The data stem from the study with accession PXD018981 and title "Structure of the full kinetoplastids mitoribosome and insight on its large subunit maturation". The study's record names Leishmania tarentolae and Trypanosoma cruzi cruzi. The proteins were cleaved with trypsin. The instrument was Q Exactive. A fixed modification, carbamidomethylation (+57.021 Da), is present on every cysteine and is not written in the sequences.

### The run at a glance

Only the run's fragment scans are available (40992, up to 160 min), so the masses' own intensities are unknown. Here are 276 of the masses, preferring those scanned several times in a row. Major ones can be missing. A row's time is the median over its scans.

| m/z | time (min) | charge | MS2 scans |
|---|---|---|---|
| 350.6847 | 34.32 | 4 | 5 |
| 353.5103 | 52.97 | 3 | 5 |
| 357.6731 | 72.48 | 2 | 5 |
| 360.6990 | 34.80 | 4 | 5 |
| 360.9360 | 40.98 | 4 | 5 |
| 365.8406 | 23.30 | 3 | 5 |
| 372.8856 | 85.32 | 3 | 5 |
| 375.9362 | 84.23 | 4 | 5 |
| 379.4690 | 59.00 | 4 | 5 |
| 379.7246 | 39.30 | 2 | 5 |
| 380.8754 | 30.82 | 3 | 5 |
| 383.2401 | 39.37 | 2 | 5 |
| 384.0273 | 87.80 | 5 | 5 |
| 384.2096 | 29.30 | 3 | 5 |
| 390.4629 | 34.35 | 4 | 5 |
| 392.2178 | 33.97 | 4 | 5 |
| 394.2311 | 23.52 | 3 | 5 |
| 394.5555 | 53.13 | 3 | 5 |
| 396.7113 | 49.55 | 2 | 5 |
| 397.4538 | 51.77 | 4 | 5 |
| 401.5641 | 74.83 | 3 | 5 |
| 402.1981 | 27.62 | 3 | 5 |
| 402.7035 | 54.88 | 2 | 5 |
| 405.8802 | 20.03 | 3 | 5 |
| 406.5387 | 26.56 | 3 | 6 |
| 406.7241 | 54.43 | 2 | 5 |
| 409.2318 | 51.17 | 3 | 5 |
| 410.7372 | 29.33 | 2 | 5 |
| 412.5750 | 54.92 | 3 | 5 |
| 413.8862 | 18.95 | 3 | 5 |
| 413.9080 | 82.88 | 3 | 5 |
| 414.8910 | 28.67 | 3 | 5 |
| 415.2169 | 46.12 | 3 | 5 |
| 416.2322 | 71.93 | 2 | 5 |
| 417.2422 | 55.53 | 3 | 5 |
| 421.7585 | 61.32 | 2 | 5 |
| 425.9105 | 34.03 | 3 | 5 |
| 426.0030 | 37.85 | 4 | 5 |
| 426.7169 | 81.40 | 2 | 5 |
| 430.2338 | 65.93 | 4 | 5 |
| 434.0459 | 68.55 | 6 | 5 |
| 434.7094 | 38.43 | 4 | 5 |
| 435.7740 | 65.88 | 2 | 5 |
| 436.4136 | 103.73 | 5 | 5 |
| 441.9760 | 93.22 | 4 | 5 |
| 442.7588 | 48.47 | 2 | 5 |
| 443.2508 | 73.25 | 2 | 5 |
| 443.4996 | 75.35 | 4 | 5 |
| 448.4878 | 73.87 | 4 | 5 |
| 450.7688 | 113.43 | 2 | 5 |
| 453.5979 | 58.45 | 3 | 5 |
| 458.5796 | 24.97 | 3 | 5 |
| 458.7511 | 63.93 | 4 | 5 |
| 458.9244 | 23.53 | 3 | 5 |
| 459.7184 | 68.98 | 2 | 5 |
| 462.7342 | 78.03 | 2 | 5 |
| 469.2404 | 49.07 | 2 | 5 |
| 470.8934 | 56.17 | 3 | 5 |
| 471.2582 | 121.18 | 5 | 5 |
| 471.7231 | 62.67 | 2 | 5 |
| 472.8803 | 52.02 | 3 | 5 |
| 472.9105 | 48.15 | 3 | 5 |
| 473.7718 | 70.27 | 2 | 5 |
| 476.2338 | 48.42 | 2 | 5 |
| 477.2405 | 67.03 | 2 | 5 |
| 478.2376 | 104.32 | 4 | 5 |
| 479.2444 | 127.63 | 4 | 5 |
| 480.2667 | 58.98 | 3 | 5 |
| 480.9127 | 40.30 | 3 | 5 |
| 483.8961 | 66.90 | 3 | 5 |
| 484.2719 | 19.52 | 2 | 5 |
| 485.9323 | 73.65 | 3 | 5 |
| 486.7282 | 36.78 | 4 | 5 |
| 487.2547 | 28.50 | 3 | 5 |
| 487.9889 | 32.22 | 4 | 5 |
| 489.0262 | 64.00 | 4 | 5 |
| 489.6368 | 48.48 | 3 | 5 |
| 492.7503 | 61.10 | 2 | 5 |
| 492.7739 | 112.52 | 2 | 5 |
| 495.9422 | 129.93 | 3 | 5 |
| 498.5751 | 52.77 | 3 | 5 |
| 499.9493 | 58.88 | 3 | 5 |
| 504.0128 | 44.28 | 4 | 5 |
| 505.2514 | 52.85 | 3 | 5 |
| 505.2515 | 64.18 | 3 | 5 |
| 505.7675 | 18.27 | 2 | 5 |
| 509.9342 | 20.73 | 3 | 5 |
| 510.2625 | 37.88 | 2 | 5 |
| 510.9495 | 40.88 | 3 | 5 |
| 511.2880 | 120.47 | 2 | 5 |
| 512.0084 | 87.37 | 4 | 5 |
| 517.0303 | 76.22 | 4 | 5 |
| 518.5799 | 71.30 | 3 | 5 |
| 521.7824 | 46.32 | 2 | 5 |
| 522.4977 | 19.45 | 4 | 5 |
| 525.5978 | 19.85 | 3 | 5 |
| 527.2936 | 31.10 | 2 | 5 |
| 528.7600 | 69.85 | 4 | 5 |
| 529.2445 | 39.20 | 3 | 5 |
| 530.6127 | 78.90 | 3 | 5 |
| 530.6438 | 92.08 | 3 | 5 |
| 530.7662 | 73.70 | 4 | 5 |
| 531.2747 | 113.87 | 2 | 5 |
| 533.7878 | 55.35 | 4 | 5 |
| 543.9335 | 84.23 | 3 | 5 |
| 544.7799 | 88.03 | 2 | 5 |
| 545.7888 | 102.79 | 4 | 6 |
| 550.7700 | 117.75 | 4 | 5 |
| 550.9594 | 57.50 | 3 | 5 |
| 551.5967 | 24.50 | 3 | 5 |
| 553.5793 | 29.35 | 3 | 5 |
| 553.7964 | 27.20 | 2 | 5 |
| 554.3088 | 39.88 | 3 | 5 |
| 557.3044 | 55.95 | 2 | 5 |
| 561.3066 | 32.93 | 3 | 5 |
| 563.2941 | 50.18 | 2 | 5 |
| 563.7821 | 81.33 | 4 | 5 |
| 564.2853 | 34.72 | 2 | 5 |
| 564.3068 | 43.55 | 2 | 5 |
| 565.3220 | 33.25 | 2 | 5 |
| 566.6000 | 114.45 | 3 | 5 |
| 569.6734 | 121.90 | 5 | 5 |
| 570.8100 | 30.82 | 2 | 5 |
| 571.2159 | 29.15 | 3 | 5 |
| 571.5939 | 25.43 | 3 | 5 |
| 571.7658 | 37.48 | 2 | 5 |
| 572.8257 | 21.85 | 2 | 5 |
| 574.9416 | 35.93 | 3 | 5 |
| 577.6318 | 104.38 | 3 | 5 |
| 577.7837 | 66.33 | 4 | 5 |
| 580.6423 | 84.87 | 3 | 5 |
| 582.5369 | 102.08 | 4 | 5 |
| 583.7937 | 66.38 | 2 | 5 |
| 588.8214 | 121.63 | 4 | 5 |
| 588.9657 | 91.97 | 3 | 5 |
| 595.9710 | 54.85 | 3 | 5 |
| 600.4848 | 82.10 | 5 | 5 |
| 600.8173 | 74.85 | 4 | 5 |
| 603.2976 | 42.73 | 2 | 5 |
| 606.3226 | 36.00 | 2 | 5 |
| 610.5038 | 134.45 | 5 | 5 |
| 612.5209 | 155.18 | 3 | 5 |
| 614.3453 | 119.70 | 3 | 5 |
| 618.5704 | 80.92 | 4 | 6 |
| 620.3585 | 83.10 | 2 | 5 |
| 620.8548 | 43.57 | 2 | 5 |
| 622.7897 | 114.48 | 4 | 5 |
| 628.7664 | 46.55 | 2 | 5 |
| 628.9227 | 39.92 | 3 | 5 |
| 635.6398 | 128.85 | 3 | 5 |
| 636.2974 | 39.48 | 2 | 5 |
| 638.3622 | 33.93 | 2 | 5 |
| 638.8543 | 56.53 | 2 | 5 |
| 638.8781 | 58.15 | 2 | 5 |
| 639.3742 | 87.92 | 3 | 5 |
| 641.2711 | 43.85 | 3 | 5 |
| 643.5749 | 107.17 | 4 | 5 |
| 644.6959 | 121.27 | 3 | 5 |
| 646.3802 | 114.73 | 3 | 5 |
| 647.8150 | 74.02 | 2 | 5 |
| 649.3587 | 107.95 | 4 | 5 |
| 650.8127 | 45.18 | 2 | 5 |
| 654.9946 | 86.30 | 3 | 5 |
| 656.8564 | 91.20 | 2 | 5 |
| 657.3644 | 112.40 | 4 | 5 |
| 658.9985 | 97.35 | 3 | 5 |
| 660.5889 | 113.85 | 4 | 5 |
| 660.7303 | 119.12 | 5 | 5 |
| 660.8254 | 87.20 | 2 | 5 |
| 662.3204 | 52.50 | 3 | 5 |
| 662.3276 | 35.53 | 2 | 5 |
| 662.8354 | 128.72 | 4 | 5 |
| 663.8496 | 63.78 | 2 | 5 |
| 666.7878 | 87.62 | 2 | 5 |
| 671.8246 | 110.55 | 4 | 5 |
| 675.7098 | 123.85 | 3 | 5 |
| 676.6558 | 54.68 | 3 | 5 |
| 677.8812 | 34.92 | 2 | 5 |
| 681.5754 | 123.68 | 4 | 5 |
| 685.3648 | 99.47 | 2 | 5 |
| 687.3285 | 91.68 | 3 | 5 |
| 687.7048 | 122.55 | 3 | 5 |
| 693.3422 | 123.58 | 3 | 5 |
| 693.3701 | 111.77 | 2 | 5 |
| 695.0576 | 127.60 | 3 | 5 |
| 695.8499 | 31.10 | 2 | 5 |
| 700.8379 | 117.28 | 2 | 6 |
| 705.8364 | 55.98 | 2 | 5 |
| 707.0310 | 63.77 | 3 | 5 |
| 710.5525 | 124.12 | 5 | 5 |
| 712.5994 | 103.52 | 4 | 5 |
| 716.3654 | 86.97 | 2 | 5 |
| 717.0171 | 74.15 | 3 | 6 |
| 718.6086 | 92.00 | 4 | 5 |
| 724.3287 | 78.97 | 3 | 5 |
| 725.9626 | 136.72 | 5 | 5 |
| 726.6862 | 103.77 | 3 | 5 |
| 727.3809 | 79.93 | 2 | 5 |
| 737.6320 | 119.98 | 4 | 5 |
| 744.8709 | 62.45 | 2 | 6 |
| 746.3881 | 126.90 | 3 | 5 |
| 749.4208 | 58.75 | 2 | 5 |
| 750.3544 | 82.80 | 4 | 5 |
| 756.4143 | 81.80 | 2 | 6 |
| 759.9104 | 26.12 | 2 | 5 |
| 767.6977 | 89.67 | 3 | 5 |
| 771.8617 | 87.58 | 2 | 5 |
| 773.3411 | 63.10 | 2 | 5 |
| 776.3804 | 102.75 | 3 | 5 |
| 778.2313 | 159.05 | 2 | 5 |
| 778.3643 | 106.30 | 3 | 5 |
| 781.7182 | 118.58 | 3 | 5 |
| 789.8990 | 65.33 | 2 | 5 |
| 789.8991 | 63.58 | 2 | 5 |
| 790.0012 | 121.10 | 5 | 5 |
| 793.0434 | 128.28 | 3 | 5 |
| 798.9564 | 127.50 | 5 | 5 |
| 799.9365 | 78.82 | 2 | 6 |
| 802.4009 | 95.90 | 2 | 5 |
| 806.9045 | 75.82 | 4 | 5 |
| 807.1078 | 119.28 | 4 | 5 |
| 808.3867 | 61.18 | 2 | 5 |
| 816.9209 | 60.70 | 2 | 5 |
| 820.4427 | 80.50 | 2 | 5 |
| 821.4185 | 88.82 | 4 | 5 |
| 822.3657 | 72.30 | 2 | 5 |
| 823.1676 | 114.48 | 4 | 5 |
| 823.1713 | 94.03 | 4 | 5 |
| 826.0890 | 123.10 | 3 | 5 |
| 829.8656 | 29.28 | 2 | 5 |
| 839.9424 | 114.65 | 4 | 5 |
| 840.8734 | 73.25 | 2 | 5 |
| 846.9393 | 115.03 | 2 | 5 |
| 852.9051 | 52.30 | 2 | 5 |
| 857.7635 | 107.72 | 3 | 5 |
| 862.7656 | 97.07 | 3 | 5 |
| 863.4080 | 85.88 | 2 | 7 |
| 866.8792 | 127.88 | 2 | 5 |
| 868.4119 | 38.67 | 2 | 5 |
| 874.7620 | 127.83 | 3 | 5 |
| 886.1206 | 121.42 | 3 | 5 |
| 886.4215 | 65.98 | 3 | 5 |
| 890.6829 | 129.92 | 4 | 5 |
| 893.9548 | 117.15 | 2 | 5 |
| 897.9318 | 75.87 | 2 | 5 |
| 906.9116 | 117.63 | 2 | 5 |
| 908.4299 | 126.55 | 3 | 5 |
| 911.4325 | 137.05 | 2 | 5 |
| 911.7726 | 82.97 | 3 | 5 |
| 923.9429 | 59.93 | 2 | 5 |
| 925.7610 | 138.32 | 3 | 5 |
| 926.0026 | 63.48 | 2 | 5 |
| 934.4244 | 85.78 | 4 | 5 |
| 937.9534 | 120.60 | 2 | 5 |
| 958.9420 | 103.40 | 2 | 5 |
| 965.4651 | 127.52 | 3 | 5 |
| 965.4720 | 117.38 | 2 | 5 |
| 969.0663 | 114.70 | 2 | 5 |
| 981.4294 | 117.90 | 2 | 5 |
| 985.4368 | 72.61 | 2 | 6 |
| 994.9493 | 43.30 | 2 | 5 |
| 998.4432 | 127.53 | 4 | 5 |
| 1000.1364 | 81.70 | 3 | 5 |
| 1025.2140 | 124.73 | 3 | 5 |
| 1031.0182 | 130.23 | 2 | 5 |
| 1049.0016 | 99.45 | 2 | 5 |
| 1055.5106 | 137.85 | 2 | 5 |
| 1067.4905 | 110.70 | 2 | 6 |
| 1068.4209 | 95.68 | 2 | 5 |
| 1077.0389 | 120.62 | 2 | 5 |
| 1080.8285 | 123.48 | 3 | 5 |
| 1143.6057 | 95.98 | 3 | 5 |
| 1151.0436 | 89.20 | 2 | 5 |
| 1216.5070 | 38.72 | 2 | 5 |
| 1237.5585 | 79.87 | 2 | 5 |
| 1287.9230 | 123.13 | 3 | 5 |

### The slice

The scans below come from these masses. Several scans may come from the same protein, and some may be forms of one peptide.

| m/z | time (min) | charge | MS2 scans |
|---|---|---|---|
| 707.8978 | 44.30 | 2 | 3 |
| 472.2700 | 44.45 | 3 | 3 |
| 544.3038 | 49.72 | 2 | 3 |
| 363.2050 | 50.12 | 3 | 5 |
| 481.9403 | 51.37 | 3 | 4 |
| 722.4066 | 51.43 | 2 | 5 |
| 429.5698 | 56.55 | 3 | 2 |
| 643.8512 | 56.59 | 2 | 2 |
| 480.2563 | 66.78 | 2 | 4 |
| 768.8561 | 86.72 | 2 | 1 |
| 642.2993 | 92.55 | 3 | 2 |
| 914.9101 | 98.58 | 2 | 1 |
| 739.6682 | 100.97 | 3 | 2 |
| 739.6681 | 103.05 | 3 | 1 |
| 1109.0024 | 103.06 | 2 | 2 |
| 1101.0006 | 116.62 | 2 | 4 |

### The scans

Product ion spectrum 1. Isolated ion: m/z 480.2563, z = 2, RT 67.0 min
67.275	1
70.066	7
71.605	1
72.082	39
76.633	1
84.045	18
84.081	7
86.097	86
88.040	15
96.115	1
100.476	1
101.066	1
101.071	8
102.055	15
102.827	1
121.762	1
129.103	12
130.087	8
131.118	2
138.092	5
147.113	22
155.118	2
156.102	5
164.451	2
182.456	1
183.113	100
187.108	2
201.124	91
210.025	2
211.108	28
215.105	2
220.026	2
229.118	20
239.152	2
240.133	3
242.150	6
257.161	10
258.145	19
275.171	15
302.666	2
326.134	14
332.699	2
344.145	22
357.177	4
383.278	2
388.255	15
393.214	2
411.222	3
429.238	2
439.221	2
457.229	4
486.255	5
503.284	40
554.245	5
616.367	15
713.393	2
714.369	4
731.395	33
Fragment matches: 147.113 (y1), 275.171 (y2), 388.255 (y3), 503.284 (y4), 616.367 (y5), 731.395 (y6), 229.118 (b2), 344.145 (b3), 457.229 (b4), 129.103 (y1-H2O), 130.087 (y1-NH3), 257.161 (y2-H2O), 258.145 (y2-NH3), 486.255 (y4-NH3), 714.369 (y6-NH3), 211.108 (b2-H2O), 326.134 (b3-H2O), 439.221 (b4-H2O), 554.245 (b5-H2O), 102.055 (a1), 201.124 (a2), 429.238 (a4), 242.150 (LQ internal), 357.177 (DLQ internal), 72.082 (immonium V), 84.045 (immonium E-H2O), 84.081 (immonium K-NH3), 86.097 (immonium L/I), 88.040 (immonium D), 101.071 (immonium Q)
Ranked matches:
1. EVDLDLQK | high, 99%
Source protein: pyruvate dehydrogenase (acetyl-transferring) (LtaPh_1813400, A0A640KF87)

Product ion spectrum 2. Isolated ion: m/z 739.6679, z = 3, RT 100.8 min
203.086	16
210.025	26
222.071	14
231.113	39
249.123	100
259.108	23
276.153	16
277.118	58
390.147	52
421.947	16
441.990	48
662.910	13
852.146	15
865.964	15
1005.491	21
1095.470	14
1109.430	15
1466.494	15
Fragment matches: 276.153 (y2), 1005.491 (y8), 277.118 (b2), 259.108 (b2-H2O), 390.147 (b3-H2O), 249.123 (a2), 203.086 (MA internal)
Ranked matches:
1. EFMAAEGIM[Oxidation]SEDQLNKMEK | low, 55%
Source protein: pyruvate dehydrogenase (acetyl-transferring) (LtaPh_1813400, A0A640KF87), if the peptide is right

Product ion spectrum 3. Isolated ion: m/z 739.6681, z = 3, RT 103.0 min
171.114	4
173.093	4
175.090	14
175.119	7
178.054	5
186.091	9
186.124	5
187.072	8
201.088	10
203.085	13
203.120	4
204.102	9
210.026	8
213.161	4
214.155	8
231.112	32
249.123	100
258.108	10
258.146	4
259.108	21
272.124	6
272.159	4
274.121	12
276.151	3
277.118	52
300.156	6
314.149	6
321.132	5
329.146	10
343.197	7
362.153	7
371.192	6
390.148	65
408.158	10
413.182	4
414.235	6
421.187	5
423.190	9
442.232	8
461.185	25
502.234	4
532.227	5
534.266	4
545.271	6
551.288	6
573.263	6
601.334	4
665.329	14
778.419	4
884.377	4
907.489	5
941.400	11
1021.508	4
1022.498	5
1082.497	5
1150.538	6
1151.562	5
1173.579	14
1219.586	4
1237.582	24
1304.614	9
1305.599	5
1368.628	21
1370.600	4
Fragment matches: 276.151 (y2), 423.190 (y3), 551.288 (y4), 665.329 (y5), 778.419 (y6), 1021.508 (y8), 1150.538 (y9), 1237.582 (y10), 1368.628 (y11), 277.118 (b2), 408.158 (b3), 258.146 (y2-H2O), 534.266 (y4-NH3), 601.334 (y5-CH4SO), 1173.579 (y10-CH4SO), 1219.586 (y10-H2O), 1304.614 (y11-CH4SO), 259.108 (b2-H2O), 390.148 (b3-H2O), 461.185 (b4-H2O), 532.227 (b5-H2O), 249.123 (a2), 171.114 (GI internal), 173.093 (AE-CO internal), 175.090 (MA-CO internal), 187.072 (EG internal), 201.088 (AE internal), 203.085 (MA internal), 258.108 (AEG internal), 272.124 (AAE internal), 274.121 (MAA internal), 300.156 (EGI internal), 329.146 (AAEG internal), 371.192 (AEGI internal)
Ranked matches:
1. EFMAAEGIMSEDQLNKM[Oxidation]EK | high, 99%
Source protein: pyruvate dehydrogenase (acetyl-transferring) (LtaPh_1813400, A0A640KF87)

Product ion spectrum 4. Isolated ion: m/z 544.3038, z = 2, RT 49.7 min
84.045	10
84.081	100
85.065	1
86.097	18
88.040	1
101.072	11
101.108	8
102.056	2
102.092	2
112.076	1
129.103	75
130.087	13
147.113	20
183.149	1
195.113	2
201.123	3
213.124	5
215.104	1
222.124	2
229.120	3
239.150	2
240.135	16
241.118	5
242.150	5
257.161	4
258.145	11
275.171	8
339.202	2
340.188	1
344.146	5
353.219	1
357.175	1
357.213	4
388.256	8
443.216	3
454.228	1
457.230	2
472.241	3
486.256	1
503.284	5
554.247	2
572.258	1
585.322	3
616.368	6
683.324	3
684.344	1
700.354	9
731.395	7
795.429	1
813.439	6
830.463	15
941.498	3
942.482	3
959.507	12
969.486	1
Against scan 1, this peptide measures about 128.10 Da heavier. Shared peaks include scan 1's y1, y2, y3, y4, y5 and y6. Shifted by that mass: scan 1's b2 to 357.213 (b3 here), b3 to 472.241 (b4 here), b4 to 585.322 (b5 here).
Fragment matches: 147.113 (y1), 275.171 (y2), 388.256 (y3), 503.284 (y4), 616.368 (y5), 731.395 (y6), 830.463 (y7), 959.507 (y8), 258.145 (b2), 357.213 (b3), 472.241 (b4), 585.322 (b5), 700.354 (b6), 813.439 (b7), 941.498 (b8), 129.103 (y1-H2O), 130.087 (y1-NH3), 257.161 (y2-H2O), 486.256 (y4-NH3), 942.482 (y8-NH3), 240.135 (b2-H2O), 241.118 (b2-NH3), 339.202 (b3-H2O), 340.188 (b3-NH3), 454.228 (b4-H2O), 683.324 (b6-NH3), 795.429 (b7-H2O), 101.108 (a1), 201.123 (EV-CO internal), 215.104 (VD internal), 229.120 (EV internal), 242.150 (LQ internal), 344.146 (EVD internal), 357.175 (DLQ internal), 443.216 (VDLD internal), 457.230 (EVDL internal), 84.045 (immonium E-H2O), 84.081 (immonium K-NH3), 86.097 (immonium L/I), 88.040 (immonium D), 101.072 (immonium Q), 102.056 (immonium E)
Ranked matches:
1. KEVDLDLQK | high, 99%
Source protein: pyruvate dehydrogenase (acetyl-transferring) (LtaPh_1813400, A0A640KF87)

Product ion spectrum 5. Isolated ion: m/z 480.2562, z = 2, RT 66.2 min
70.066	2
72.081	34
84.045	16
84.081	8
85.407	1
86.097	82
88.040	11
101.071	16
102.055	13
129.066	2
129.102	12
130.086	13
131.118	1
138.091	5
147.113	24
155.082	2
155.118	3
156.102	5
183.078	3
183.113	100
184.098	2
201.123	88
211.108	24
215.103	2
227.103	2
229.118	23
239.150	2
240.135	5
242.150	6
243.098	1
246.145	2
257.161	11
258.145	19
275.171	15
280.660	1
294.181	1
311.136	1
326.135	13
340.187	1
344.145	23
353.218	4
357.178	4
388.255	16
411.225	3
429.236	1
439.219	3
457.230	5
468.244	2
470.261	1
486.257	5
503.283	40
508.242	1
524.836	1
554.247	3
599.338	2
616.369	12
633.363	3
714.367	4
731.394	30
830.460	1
Same precursor as scan 1. The peaks in common include that scan's b3, b4, y1, y2, y3, y4, y5 and y6.
Fragment matches: 147.113 (y1), 275.171 (y2), 388.255 (y3), 503.283 (y4), 616.369 (y5), 731.394 (y6), 830.460 (y7), 229.118 (b2), 344.145 (b3), 457.230 (b4), 129.102 (y1-H2O), 130.086 (y1-NH3), 257.161 (y2-H2O), 258.145 (y2-NH3), 486.257 (y4-NH3), 599.338 (y5-NH3), 714.367 (y6-NH3), 211.108 (b2-H2O), 326.135 (b3-H2O), 439.219 (b4-H2O), 554.247 (b5-H2O), 102.055 (a1), 201.123 (a2), 429.236 (a4), 215.103 (VD internal), 242.150 (LQ internal), 357.178 (DLQ internal), 470.261 (LDLQ internal), 72.081 (immonium V), 84.045 (immonium E-H2O), 84.081 (immonium K-NH3), 86.097 (immonium L/I), 88.040 (immonium D), 101.071 (immonium Q)
Ranked matches:
1. EVDLDLQK | high, 99%
Source protein: pyruvate dehydrogenase (acetyl-transferring) (LtaPh_1813400, A0A640KF87)

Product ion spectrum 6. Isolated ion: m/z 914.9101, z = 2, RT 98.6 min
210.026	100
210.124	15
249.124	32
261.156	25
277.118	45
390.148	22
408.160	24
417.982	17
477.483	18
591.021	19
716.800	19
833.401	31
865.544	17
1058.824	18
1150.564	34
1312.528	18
Fragment matches: 261.156 (y2), 833.401 (y7), 277.118 (b2), 408.160 (b3), 390.148 (b3-H2O), 249.124 (a2)
Ranked matches:
1. EFMAAEGIM[Oxidation]SEDQLNK | fairly high, 90%
Source protein: pyruvate dehydrogenase (acetyl-transferring) (LtaPh_1813400, A0A640KF87)

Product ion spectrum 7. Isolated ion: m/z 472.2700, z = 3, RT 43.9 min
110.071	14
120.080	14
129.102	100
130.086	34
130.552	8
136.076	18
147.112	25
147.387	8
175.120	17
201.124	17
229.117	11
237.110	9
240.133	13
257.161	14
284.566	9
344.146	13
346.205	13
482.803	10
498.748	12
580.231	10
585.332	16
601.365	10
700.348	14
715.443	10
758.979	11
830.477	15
Relative to scan 4, this peptide measures about 327.20 Da heavier. Recurring here: scan 4's b5, b6 and y1. Moved by the same mass: that scan's y3 to 715.443 (y6 here), y4 to 830.477 (y7 here).
Fragment matches: 147.112 (y1), 346.205 (y3), 715.443 (y6), 830.477 (y7), 585.332 (b5), 700.348 (b6), 129.102 (y1-H2O), 130.086 (y1-NH3), 257.161 (y2-H2O), 240.133 (b2-H2O), 344.146 (EVD internal)
Ranked matches:
1. KEVDLDLQKAQK | fairly high, 90%
Source protein: pyruvate dehydrogenase (acetyl-transferring) (LtaPh_1813400, A0A640KF87)

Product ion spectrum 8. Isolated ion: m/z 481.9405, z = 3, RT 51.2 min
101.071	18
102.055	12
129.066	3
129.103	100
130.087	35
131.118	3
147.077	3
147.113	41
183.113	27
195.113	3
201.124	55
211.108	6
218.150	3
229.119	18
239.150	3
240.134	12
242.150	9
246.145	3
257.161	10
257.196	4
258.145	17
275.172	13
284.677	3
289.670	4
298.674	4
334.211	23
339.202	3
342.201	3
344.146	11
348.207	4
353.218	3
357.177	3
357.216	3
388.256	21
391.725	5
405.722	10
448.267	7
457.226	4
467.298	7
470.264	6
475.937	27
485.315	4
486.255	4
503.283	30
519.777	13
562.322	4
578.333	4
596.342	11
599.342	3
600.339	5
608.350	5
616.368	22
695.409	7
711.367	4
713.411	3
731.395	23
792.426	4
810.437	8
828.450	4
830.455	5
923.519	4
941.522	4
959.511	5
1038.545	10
Against scan 4, the neutral mass is about 356.21 Da heavier. Shared peaks include scan 4's y1, y2, y3, y4, y5, y6, y7 and y8. Shifted by that mass: that scan's b3 to 713.411 (b6 here), b4 to 828.450 (b7 here), b5 to 941.522 (b8 here).
Fragment matches: 147.113 (y1), 275.172 (y2), 388.256 (y3), 503.283 (y4), 616.368 (y5), 731.395 (y6), 830.455 (y7), 959.511 (y8), 608.350 (y10++), 229.119 (b2), 357.216 (b3), 485.315 (b4), 713.411 (b6), 828.450 (b7), 941.522 (b8), 129.103 (y1-H2O), 130.087 (y1-NH3), 257.161 (y2-H2O), 258.145 (y2-NH3), 486.255 (y4-NH3), 599.342 (y5-NH3), 211.108 (b2-H2O), 339.202 (b3-H2O), 467.298 (b4-H2O), 596.342 (b5-H2O), 298.674 (b5-H2O++), 695.409 (b6-H2O), 348.207 (b6-H2O++), 810.437 (b7-H2O), 405.722 (b7-H2O++), 923.519 (b8-H2O), 1038.545 (b9-H2O), 519.777 (b9-H2O++), 102.055 (a1), 201.124 (a2), 475.937 (precursor-H2O+++), 242.150 (LQ internal), 257.196 (KK internal), 342.201 (LDL internal), 344.146 (EVD internal), 357.177 (DLQ internal), 470.264 (LDLQ internal), 101.071 (immonium Q)
Ranked matches:
1. EVKKEVDLDLQK | high, 99%
Source protein: pyruvate dehydrogenase (acetyl-transferring) (LtaPh_1813400, A0A640KF87)

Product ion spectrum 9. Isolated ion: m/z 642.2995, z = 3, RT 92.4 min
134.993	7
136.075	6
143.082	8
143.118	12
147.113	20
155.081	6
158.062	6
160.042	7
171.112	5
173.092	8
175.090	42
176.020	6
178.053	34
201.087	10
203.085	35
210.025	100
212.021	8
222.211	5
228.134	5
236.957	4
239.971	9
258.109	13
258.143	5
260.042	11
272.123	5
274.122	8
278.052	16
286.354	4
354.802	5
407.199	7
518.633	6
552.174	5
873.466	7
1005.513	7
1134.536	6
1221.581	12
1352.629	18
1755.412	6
Fragment matches: 147.113 (y1), 407.199 (y3), 1005.513 (y8), 1134.536 (y9), 1221.581 (y10), 1352.629 (y11), 203.085 (b2), 274.122 (b3), 258.143 (y2-H2O), 873.466 (y7-NH3), 175.090 (a2), 258.109 (AEG internal), 272.123 (AAE internal)
Ranked matches:
1. MAAEGIMSEDQLNKMEK | high, 99%
Source protein: pyruvate dehydrogenase (acetyl-transferring) (LtaPh_1813400, A0A640KF87)

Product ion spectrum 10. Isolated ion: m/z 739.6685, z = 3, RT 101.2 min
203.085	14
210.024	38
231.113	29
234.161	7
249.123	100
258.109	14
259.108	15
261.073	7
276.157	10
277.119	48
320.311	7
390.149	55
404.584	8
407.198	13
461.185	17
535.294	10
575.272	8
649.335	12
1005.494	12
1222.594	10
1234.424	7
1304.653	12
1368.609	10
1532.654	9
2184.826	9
The same precursor as scan 3, but 2 min earlier. A modification may sit on another residue here, which would move the fragments between the two sites. The peaks in common include that scan's b2, y2 and y11.
Fragment matches: 276.157 (y2), 407.198 (y3), 535.294 (y4), 649.335 (y5), 1005.494 (y8), 1368.609 (y11), 277.119 (b2), 259.108 (b2-H2O), 390.149 (b3-H2O), 461.185 (b4-H2O), 249.123 (a2), 203.085 (MA internal), 258.109 (AEG internal)
Ranked matches:
1. EFMAAEGIM[Oxidation]SEDQLNKMEK | fairly high, 90%
Source protein: pyruvate dehydrogenase (acetyl-transferring) (LtaPh_1813400, A0A640KF87)

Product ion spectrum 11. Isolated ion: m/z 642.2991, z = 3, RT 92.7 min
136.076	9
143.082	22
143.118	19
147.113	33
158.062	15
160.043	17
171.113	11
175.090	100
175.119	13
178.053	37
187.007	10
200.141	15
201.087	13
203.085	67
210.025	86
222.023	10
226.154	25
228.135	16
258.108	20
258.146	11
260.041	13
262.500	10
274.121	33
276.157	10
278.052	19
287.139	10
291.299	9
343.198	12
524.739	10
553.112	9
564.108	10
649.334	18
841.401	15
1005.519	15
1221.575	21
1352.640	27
The same precursor as scan 9 and at about the same time. The peaks in common include scan 9's b2, b3, y1, y8, y10 and y11.
Fragment matches: 147.113 (y1), 276.157 (y2), 649.334 (y5), 1005.519 (y8), 1221.575 (y10), 1352.640 (y11), 203.085 (b2), 274.121 (b3), 258.146 (y2-H2O), 175.090 (a2), 143.082 (AA internal), 143.118 (GI-CO internal), 171.113 (GI internal), 200.141 (LN-CO internal), 201.087 (AE internal), 228.135 (LN internal), 258.108 (AEG internal)
Ranked matches:
1. MAAEGIMSEDQLNKMEK | high, 99%
Source protein: pyruvate dehydrogenase (acetyl-transferring) (LtaPh_1813400, A0A640KF87)

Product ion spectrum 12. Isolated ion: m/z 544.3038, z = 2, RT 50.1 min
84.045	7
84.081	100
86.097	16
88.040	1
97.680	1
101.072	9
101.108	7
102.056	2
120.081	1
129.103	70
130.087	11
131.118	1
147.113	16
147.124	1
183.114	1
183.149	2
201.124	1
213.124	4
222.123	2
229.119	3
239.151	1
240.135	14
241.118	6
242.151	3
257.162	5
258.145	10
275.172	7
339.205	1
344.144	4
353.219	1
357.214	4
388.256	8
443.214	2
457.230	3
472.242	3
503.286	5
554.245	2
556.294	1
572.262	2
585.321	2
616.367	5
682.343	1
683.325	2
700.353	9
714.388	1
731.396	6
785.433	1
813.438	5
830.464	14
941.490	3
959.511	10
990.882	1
The same precursor as scan 4 and at about the same time. Recurring here: scan 4's y1, y2, y3, y4, y5, y6, y7 and y8.
Fragment matches: 147.113 (y1), 275.172 (y2), 388.256 (y3), 503.286 (y4), 616.367 (y5), 731.396 (y6), 830.464 (y7), 959.511 (y8), 258.145 (b2), 357.214 (b3), 472.242 (b4), 585.321 (b5), 700.353 (b6), 813.438 (b7), 941.490 (b8), 129.103 (y1-H2O), 130.087 (y1-NH3), 257.162 (y2-H2O), 240.135 (b2-H2O), 241.118 (b2-NH3), 339.205 (b3-H2O), 682.343 (b6-H2O), 683.325 (b6-NH3), 101.108 (a1), 201.124 (EV-CO internal), 229.119 (EV internal), 242.151 (LQ internal), 344.144 (EVD internal), 443.214 (VDLD internal), 457.230 (EVDL internal), 84.045 (immonium E-H2O), 84.081 (immonium K-NH3), 86.097 (immonium L/I), 88.040 (immonium D), 101.072 (immonium Q), 102.056 (immonium E)
Ranked matches:
1. KEVDLDLQK | high, 99%
Source protein: pyruvate dehydrogenase (acetyl-transferring) (LtaPh_1813400, A0A640KF87)

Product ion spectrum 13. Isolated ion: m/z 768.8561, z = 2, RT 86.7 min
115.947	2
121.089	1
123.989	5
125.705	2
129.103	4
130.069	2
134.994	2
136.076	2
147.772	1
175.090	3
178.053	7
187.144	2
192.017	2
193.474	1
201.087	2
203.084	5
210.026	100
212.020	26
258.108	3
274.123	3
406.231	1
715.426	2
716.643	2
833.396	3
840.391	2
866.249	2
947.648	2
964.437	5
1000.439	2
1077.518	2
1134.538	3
Against scan 11, the neutral mass is about 388.18 Da lighter. The peaks in common include scan 11's b2 and b3. Moved by the same mass: scan 11's y10 to 833.396 (y7 here).
Fragment matches: 833.396 (y7), 964.437 (y8), 1077.518 (y9), 1134.538 (y10), 203.084 (b2), 274.123 (b3), 129.103 (y1-H2O), 175.090 (a2)
Ranked matches:
1. MAAEGIMSEDQLNK | fairly high, 90%
Source protein: pyruvate dehydrogenase (acetyl-transferring) (LtaPh_1813400, A0A640KF87)

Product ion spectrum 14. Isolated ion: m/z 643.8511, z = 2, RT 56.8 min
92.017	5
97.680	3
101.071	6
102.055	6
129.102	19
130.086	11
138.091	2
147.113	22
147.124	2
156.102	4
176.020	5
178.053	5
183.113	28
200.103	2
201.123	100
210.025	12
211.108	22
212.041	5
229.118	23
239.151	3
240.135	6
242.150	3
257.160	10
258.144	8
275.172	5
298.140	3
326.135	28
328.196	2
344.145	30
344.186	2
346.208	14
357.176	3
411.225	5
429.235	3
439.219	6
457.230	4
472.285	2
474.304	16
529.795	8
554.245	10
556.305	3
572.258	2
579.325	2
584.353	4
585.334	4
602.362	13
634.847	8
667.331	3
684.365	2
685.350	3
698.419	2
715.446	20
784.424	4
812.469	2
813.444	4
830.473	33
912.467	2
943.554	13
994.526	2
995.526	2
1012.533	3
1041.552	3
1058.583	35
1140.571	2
Against scan 7, the neutral mass is about 128.10 Da lighter. Recurring here: scan 7's y1, y3, y6 and y7. Shifted by that mass: that scan's b5 to 457.230 (b4 here), b6 to 572.258 (b5 here).
Fragment matches: 147.113 (y1), 275.172 (y2), 346.208 (y3), 474.304 (y4), 602.362 (y5), 715.446 (y6), 830.473 (y7), 943.554 (y8), 472.285 (y8++), 1058.583 (y9), 529.795 (y9++), 579.325 (y10++), 229.118 (b2), 344.145 (b3), 457.230 (b4), 572.258 (b5), 1012.533 (b9), 129.102 (y1-H2O), 130.086 (y1-NH3), 257.160 (y2-H2O), 258.144 (y2-NH3), 328.196 (y3-H2O), 585.334 (y5-NH3), 698.419 (y6-NH3), 812.469 (y7-H2O), 813.444 (y7-NH3), 1041.552 (y9-NH3), 211.108 (b2-H2O), 326.135 (b3-H2O), 439.219 (b4-H2O), 554.245 (b5-H2O), 667.331 (b6-H2O), 994.526 (b9-H2O), 102.055 (a1), 201.123 (a2), 429.235 (a4), 634.847 (precursor-H2O++), 200.103 (AQ internal), 242.150 (LQ internal), 357.176 (DLQ internal), 101.071 (immonium Q), 995.526 (b9-H2O 13C)
Ranked matches:
1. EVDLDLQKAQK | high, 99%
Source protein: pyruvate dehydrogenase (acetyl-transferring) (LtaPh_1813400, A0A640KF87)

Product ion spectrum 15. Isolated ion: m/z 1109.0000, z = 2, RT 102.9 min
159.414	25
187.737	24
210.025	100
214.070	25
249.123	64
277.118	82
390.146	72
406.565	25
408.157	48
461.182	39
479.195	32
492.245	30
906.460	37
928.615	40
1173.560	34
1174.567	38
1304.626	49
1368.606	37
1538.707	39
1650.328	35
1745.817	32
The same neutral mass as scan 3, at another charge and at about the same time. Recurring here: scan 3's b2, b3 and y11.
Fragment matches: 906.460 (y7), 1368.606 (y11), 1538.707 (y13), 277.118 (b2), 408.157 (b3), 479.195 (b4), 1745.817 (y16-CH4SO), 390.146 (b3-H2O), 461.182 (b4-H2O), 249.123 (a2)
Ranked matches:
1. EFMAAEGIMSEDQLNKM[Oxidation]EK | fairly high, 85%
Source protein: pyruvate dehydrogenase (acetyl-transferring) (LtaPh_1813400, A0A640KF87)

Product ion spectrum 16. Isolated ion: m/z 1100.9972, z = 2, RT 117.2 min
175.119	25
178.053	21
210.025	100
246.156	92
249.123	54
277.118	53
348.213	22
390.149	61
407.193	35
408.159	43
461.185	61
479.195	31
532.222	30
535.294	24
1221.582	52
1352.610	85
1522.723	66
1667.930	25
Against scan 3, the neutral mass is about 16.00 Da lighter. Shared peaks include scan 3's b2 and b3. Moved by the same mass: that scan's y3 to 407.193, y4 to 535.294, y10 to 1221.582, y11 to 1352.610.
Fragment matches: 407.193 (y3), 535.294 (y4), 1221.582 (y10), 1352.610 (y11), 1522.723 (y13), 277.118 (b2), 408.159 (b3), 479.195 (b4), 390.149 (b3-H2O), 461.185 (b4-H2O), 532.222 (b5-H2O), 249.123 (a2)
Ranked matches:
1. EFMAAEGIMSEDQLNKMEK | fairly high, 90%
Source protein: pyruvate dehydrogenase (acetyl-transferring) (LtaPh_1813400, A0A640KF87)

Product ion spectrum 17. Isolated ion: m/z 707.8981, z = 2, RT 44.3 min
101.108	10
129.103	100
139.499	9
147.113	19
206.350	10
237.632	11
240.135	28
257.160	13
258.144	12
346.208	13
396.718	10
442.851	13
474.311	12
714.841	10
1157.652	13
Relative to scan 14, the neutral mass is about 128.09 Da heavier. Recurring here: that scan's y1, y3 and y4.
Fragment matches: 147.113 (y1), 346.208 (y3), 474.311 (y4), 1157.652 (y10), 258.144 (b2), 129.103 (y1-H2O), 257.160 (y2-H2O), 240.135 (b2-H2O), 101.108 (a1)
Ranked matches:
1. KEVDLDLQKAQK | fairly high, 90%
Source protein: pyruvate dehydrogenase (acetyl-transferring) (LtaPh_1813400, A0A640KF87)

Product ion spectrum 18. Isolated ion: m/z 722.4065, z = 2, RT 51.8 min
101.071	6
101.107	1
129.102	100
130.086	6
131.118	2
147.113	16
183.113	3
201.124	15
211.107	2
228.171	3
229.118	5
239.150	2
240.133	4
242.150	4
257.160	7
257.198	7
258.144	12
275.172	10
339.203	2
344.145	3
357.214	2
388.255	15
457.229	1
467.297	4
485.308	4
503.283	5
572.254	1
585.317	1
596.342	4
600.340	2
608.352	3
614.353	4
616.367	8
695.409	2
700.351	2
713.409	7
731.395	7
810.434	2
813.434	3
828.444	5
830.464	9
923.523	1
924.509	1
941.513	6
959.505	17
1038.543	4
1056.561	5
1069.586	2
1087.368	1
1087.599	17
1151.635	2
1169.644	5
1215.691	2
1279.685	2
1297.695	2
The same neutral mass as scan 8, in a different charge state. The peaks in common include that scan's y2, y3, y4, y5, y6, y7, y8 and y10++.
Fragment matches: 147.113 (y1), 275.172 (y2), 388.255 (y3), 503.283 (y4), 616.367 (y5), 731.395 (y6), 830.464 (y7), 959.505 (y8), 1087.599 (y9), 1215.691 (y10), 608.352 (y10++), 229.118 (b2), 357.214 (b3), 485.308 (b4), 614.353 (b5), 828.444 (b7), 1056.561 (b9), 1169.644 (b10), 585.317 (b10++), 1297.695 (b11), 129.102 (y1-H2O), 130.086 (y1-NH3), 257.160 (y2-H2O), 258.144 (y2-NH3), 813.434 (y7-NH3), 1069.586 (y9-H2O), 211.107 (b2-H2O), 339.203 (b3-H2O), 467.297 (b4-H2O), 596.342 (b5-H2O), 695.409 (b6-H2O), 810.434 (b7-H2O), 923.523 (b8-H2O), 924.509 (b8-NH3), 1038.543 (b9-H2O), 1151.635 (b10-H2O), 1279.685 (b11-H2O), 201.124 (a2), 228.171 (VK internal), 242.150 (LQ internal), 257.198 (KK internal), 344.145 (EVD internal), 457.229 (EVDL internal), 101.071 (immonium Q), 101.107 (immonium K)
Ranked matches:
1. EVKKEVDLDLQK | high, 99%
Source protein: pyruvate dehydrogenase (acetyl-transferring) (LtaPh_1813400, A0A640KF87)

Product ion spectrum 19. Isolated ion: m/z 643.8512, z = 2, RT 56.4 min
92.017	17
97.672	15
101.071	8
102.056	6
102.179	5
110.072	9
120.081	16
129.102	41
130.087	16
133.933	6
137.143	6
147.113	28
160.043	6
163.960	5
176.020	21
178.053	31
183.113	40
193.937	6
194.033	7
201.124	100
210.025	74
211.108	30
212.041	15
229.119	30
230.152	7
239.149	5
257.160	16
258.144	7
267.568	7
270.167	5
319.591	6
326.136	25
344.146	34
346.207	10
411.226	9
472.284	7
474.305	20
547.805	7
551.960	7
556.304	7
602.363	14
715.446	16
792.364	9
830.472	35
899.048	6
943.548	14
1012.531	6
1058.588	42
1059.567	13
The same precursor as scan 14 and at about the same time. Shared peaks include scan 14's y3, y4, y5, y6, y7, y8, y8++ and y9.
Fragment matches: 147.113 (y1), 346.207 (y3), 474.305 (y4), 602.363 (y5), 715.446 (y6), 830.472 (y7), 943.548 (y8), 472.284 (y8++), 1058.588 (y9), 229.119 (b2), 344.146 (b3), 1012.531 (b9), 129.102 (y1-H2O), 130.087 (y1-NH3), 257.160 (y2-H2O), 258.144 (y2-NH3), 211.108 (b2-H2O), 326.136 (b3-H2O), 102.056 (a1), 201.124 (a2), 101.071 (immonium Q)
Ranked matches:
1. EVDLDLQKAQK | high, 99%
Source protein: pyruvate dehydrogenase (acetyl-transferring) (LtaPh_1813400, A0A640KF87)

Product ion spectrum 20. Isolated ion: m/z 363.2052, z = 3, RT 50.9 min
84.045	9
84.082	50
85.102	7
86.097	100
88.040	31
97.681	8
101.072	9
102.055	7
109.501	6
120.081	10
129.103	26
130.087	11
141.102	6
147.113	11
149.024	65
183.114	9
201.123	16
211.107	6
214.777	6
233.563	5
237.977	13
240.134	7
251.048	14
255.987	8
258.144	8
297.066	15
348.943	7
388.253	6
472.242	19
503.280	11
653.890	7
Same neutral mass as scan 4, at another charge. Recurring here: that scan's b2, b4, y1, y3 and y4.
Fragment matches: 147.113 (y1), 388.253 (y3), 503.280 (y4), 258.144 (b2), 472.242 (b4), 129.103 (y1-H2O), 130.087 (y1-NH3), 240.134 (b2-H2O), 84.045 (immonium E-H2O), 84.082 (immonium K-NH3), 86.097 (immonium L/I), 88.040 (immonium D), 101.072 (immonium Q), 102.055 (immonium E)
Ranked matches:
1. KEVDLDLQK | high, 99%
Source protein: pyruvate dehydrogenase (acetyl-transferring) (LtaPh_1813400, A0A640KF87)

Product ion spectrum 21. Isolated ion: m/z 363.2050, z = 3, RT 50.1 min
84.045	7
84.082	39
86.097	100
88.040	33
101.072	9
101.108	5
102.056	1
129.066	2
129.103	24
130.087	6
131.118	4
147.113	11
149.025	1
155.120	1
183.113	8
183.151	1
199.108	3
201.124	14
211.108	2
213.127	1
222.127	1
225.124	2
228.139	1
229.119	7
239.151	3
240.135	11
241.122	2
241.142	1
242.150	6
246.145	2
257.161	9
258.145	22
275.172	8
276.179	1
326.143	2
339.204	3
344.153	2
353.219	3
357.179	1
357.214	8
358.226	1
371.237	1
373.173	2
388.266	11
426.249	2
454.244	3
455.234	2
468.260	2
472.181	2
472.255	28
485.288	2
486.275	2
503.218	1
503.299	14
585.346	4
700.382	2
The same neutral mass as scan 4, at another charge and at about the same time. Shared peaks include that scan's b2, b3, y1 and y2.
Fragment matches: 147.113 (y1), 275.172 (y2), 258.145 (b2), 357.214 (b3), 129.103 (y1-H2O), 130.087 (y1-NH3), 257.161 (y2-H2O), 240.135 (b2-H2O), 241.122 (b2-NH3), 339.204 (b3-H2O), 101.108 (a1), 357.179 (DLQ internal), 84.045 (immonium E-H2O), 84.082 (immonium K-NH3), 86.097 (immonium L/I), 88.040 (immonium D), 101.072 (immonium Q), 102.056 (immonium E)
Ranked matches:
1. KEVDLDLQK | fairly high, 95%
Source protein: pyruvate dehydrogenase (acetyl-transferring) (LtaPh_1813400, A0A640KF87)

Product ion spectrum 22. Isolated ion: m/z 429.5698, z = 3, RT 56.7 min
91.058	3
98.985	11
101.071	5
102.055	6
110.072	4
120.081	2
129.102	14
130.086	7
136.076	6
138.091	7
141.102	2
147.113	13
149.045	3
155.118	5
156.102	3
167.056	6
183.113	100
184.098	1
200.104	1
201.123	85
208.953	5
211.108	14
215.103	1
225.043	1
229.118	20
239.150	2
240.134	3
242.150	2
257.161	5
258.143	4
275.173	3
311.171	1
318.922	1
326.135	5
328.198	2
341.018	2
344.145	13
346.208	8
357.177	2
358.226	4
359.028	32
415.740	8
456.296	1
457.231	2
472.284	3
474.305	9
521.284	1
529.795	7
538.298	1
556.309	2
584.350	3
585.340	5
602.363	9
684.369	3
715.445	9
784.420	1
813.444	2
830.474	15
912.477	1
Same neutral mass as scan 14, at another charge and at about the same time. Recurring here: scan 14's y2, y3, y4, y5, y6, y7, y8++ and y9++.
Fragment matches: 147.113 (y1), 275.173 (y2), 138.091 (y2++), 346.208 (y3), 474.305 (y4), 602.363 (y5), 715.445 (y6), 358.226 (y6++), 830.474 (y7), 415.740 (y7++), 472.284 (y8++), 529.795 (y9++), 229.118 (b2), 344.145 (b3), 457.231 (b4), 129.102 (y1-H2O), 130.086 (y1-NH3), 257.161 (y2-H2O), 258.143 (y2-NH3), 328.198 (y3-H2O), 456.296 (y4-H2O), 585.340 (y5-NH3), 813.444 (y7-NH3), 521.284 (y9-NH3++), 211.108 (b2-H2O), 326.135 (b3-H2O), 102.055 (a1), 201.123 (a2), 200.104 (AQ internal), 215.103 (VD internal), 242.150 (LQ internal), 357.177 (DLQ internal), 101.071 (immonium Q)
Ranked matches:
1. EVDLDLQKAQK | high, 99%
Source protein: pyruvate dehydrogenase (acetyl-transferring) (LtaPh_1813400, A0A640KF87)

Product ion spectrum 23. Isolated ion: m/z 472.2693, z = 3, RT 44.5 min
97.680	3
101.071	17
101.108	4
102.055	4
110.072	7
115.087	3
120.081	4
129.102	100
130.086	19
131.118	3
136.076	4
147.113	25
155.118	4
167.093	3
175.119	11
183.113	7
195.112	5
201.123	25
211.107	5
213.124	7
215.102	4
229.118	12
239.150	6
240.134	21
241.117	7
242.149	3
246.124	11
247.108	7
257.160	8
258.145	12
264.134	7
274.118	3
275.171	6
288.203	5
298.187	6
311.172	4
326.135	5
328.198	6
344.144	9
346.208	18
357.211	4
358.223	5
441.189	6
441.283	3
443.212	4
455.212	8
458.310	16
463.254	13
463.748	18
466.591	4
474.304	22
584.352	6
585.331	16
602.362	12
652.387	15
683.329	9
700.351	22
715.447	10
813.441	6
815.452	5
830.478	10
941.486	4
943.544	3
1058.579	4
The same precursor as scan 7. Recurring here: scan 7's b5, b6, y1, y3, y6 and y7.
Fragment matches: 147.113 (y1), 275.171 (y2), 346.208 (y3), 474.304 (y4), 602.362 (y5), 715.447 (y6), 358.223 (y6++), 830.478 (y7), 943.544 (y8), 1058.579 (y9), 258.145 (b2), 357.211 (b3), 585.331 (b5), 700.351 (b6), 813.441 (b7), 941.486 (b8), 129.102 (y1-H2O), 130.086 (y1-NH3), 257.160 (y2-H2O), 328.198 (y3-H2O), 240.134 (b2-H2O), 241.117 (b2-NH3), 455.212 (b4-NH3), 683.329 (b6-NH3), 101.108 (a1), 466.591 (precursor-NH3+++), 326.135 (EVD-H2O internal), 344.144 (EVD internal), 441.283 (LQKA internal), 443.212 (VDLD internal), 101.071 (immonium Q), 102.055 (immonium E)
Ranked matches:
1. KEVDLDLQKAQK | high, 99%
Source protein: pyruvate dehydrogenase (acetyl-transferring) (LtaPh_1813400, A0A640KF87)

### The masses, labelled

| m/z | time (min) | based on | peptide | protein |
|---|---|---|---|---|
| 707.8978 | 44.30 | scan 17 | KEVDLDLQKAQK | pyruvate dehydrogenase (acetyl-transferring) (A0A640KF87) |
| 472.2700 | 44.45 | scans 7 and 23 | KEVDLDLQKAQK | pyruvate dehydrogenase (acetyl-transferring) (A0A640KF87) |
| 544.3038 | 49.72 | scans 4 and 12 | KEVDLDLQK | pyruvate dehydrogenase (acetyl-transferring) (A0A640KF87) |
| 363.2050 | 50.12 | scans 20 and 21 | KEVDLDLQK | pyruvate dehydrogenase (acetyl-transferring) (A0A640KF87) |
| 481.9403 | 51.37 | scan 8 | EVKKEVDLDLQK | pyruvate dehydrogenase (acetyl-transferring) (A0A640KF87) |
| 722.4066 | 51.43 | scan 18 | EVKKEVDLDLQK | pyruvate dehydrogenase (acetyl-transferring) (A0A640KF87) |
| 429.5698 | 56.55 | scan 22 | EVDLDLQKAQK | pyruvate dehydrogenase (acetyl-transferring) (A0A640KF87) |
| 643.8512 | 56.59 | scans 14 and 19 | EVDLDLQKAQK | pyruvate dehydrogenase (acetyl-transferring) (A0A640KF87) |
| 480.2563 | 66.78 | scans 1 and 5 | EVDLDLQK | pyruvate dehydrogenase (acetyl-transferring) (A0A640KF87) |
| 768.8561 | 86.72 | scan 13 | MAAEGIMSEDQLNK | pyruvate dehydrogenase (acetyl-transferring) (A0A640KF87) |
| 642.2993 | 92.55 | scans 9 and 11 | MAAEGIMSEDQLNKMEK | pyruvate dehydrogenase (acetyl-transferring) (A0A640KF87) |
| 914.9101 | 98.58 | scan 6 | EFMAAEGIM[Oxidation]SEDQLNK | pyruvate dehydrogenase (acetyl-transferring) (A0A640KF87) |
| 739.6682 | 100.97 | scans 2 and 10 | EFMAAEGIM[Oxidation]SEDQLNKMEK | pyruvate dehydrogenase (acetyl-transferring) (A0A640KF87) |
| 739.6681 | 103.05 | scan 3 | EFMAAEGIMSEDQLNKM[Oxidation]EK | pyruvate dehydrogenase (acetyl-transferring) (A0A640KF87) |
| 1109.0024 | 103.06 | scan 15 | EFMAAEGIMSEDQLNKM[Oxidation]EK | pyruvate dehydrogenase (acetyl-transferring) (A0A640KF87) |
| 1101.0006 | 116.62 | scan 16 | EFMAAEGIMSEDQLNKMEK | pyruvate dehydrogenase (acetyl-transferring) (A0A640KF87) |

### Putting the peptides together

- Scans 1, 3, 4, 5, 6, 7, 8, 9, 10, 11, 12, 13, 14, 15, 16, 17, 18, 19, 20, 21, 22 and 23: 9 peptides of pyruvate dehydrogenase (acetyl-transferring) (LtaPh_1813400, A0A640KF87). These scans cover residues 313-346 of its 378 residues. Scan 2 may belong here too.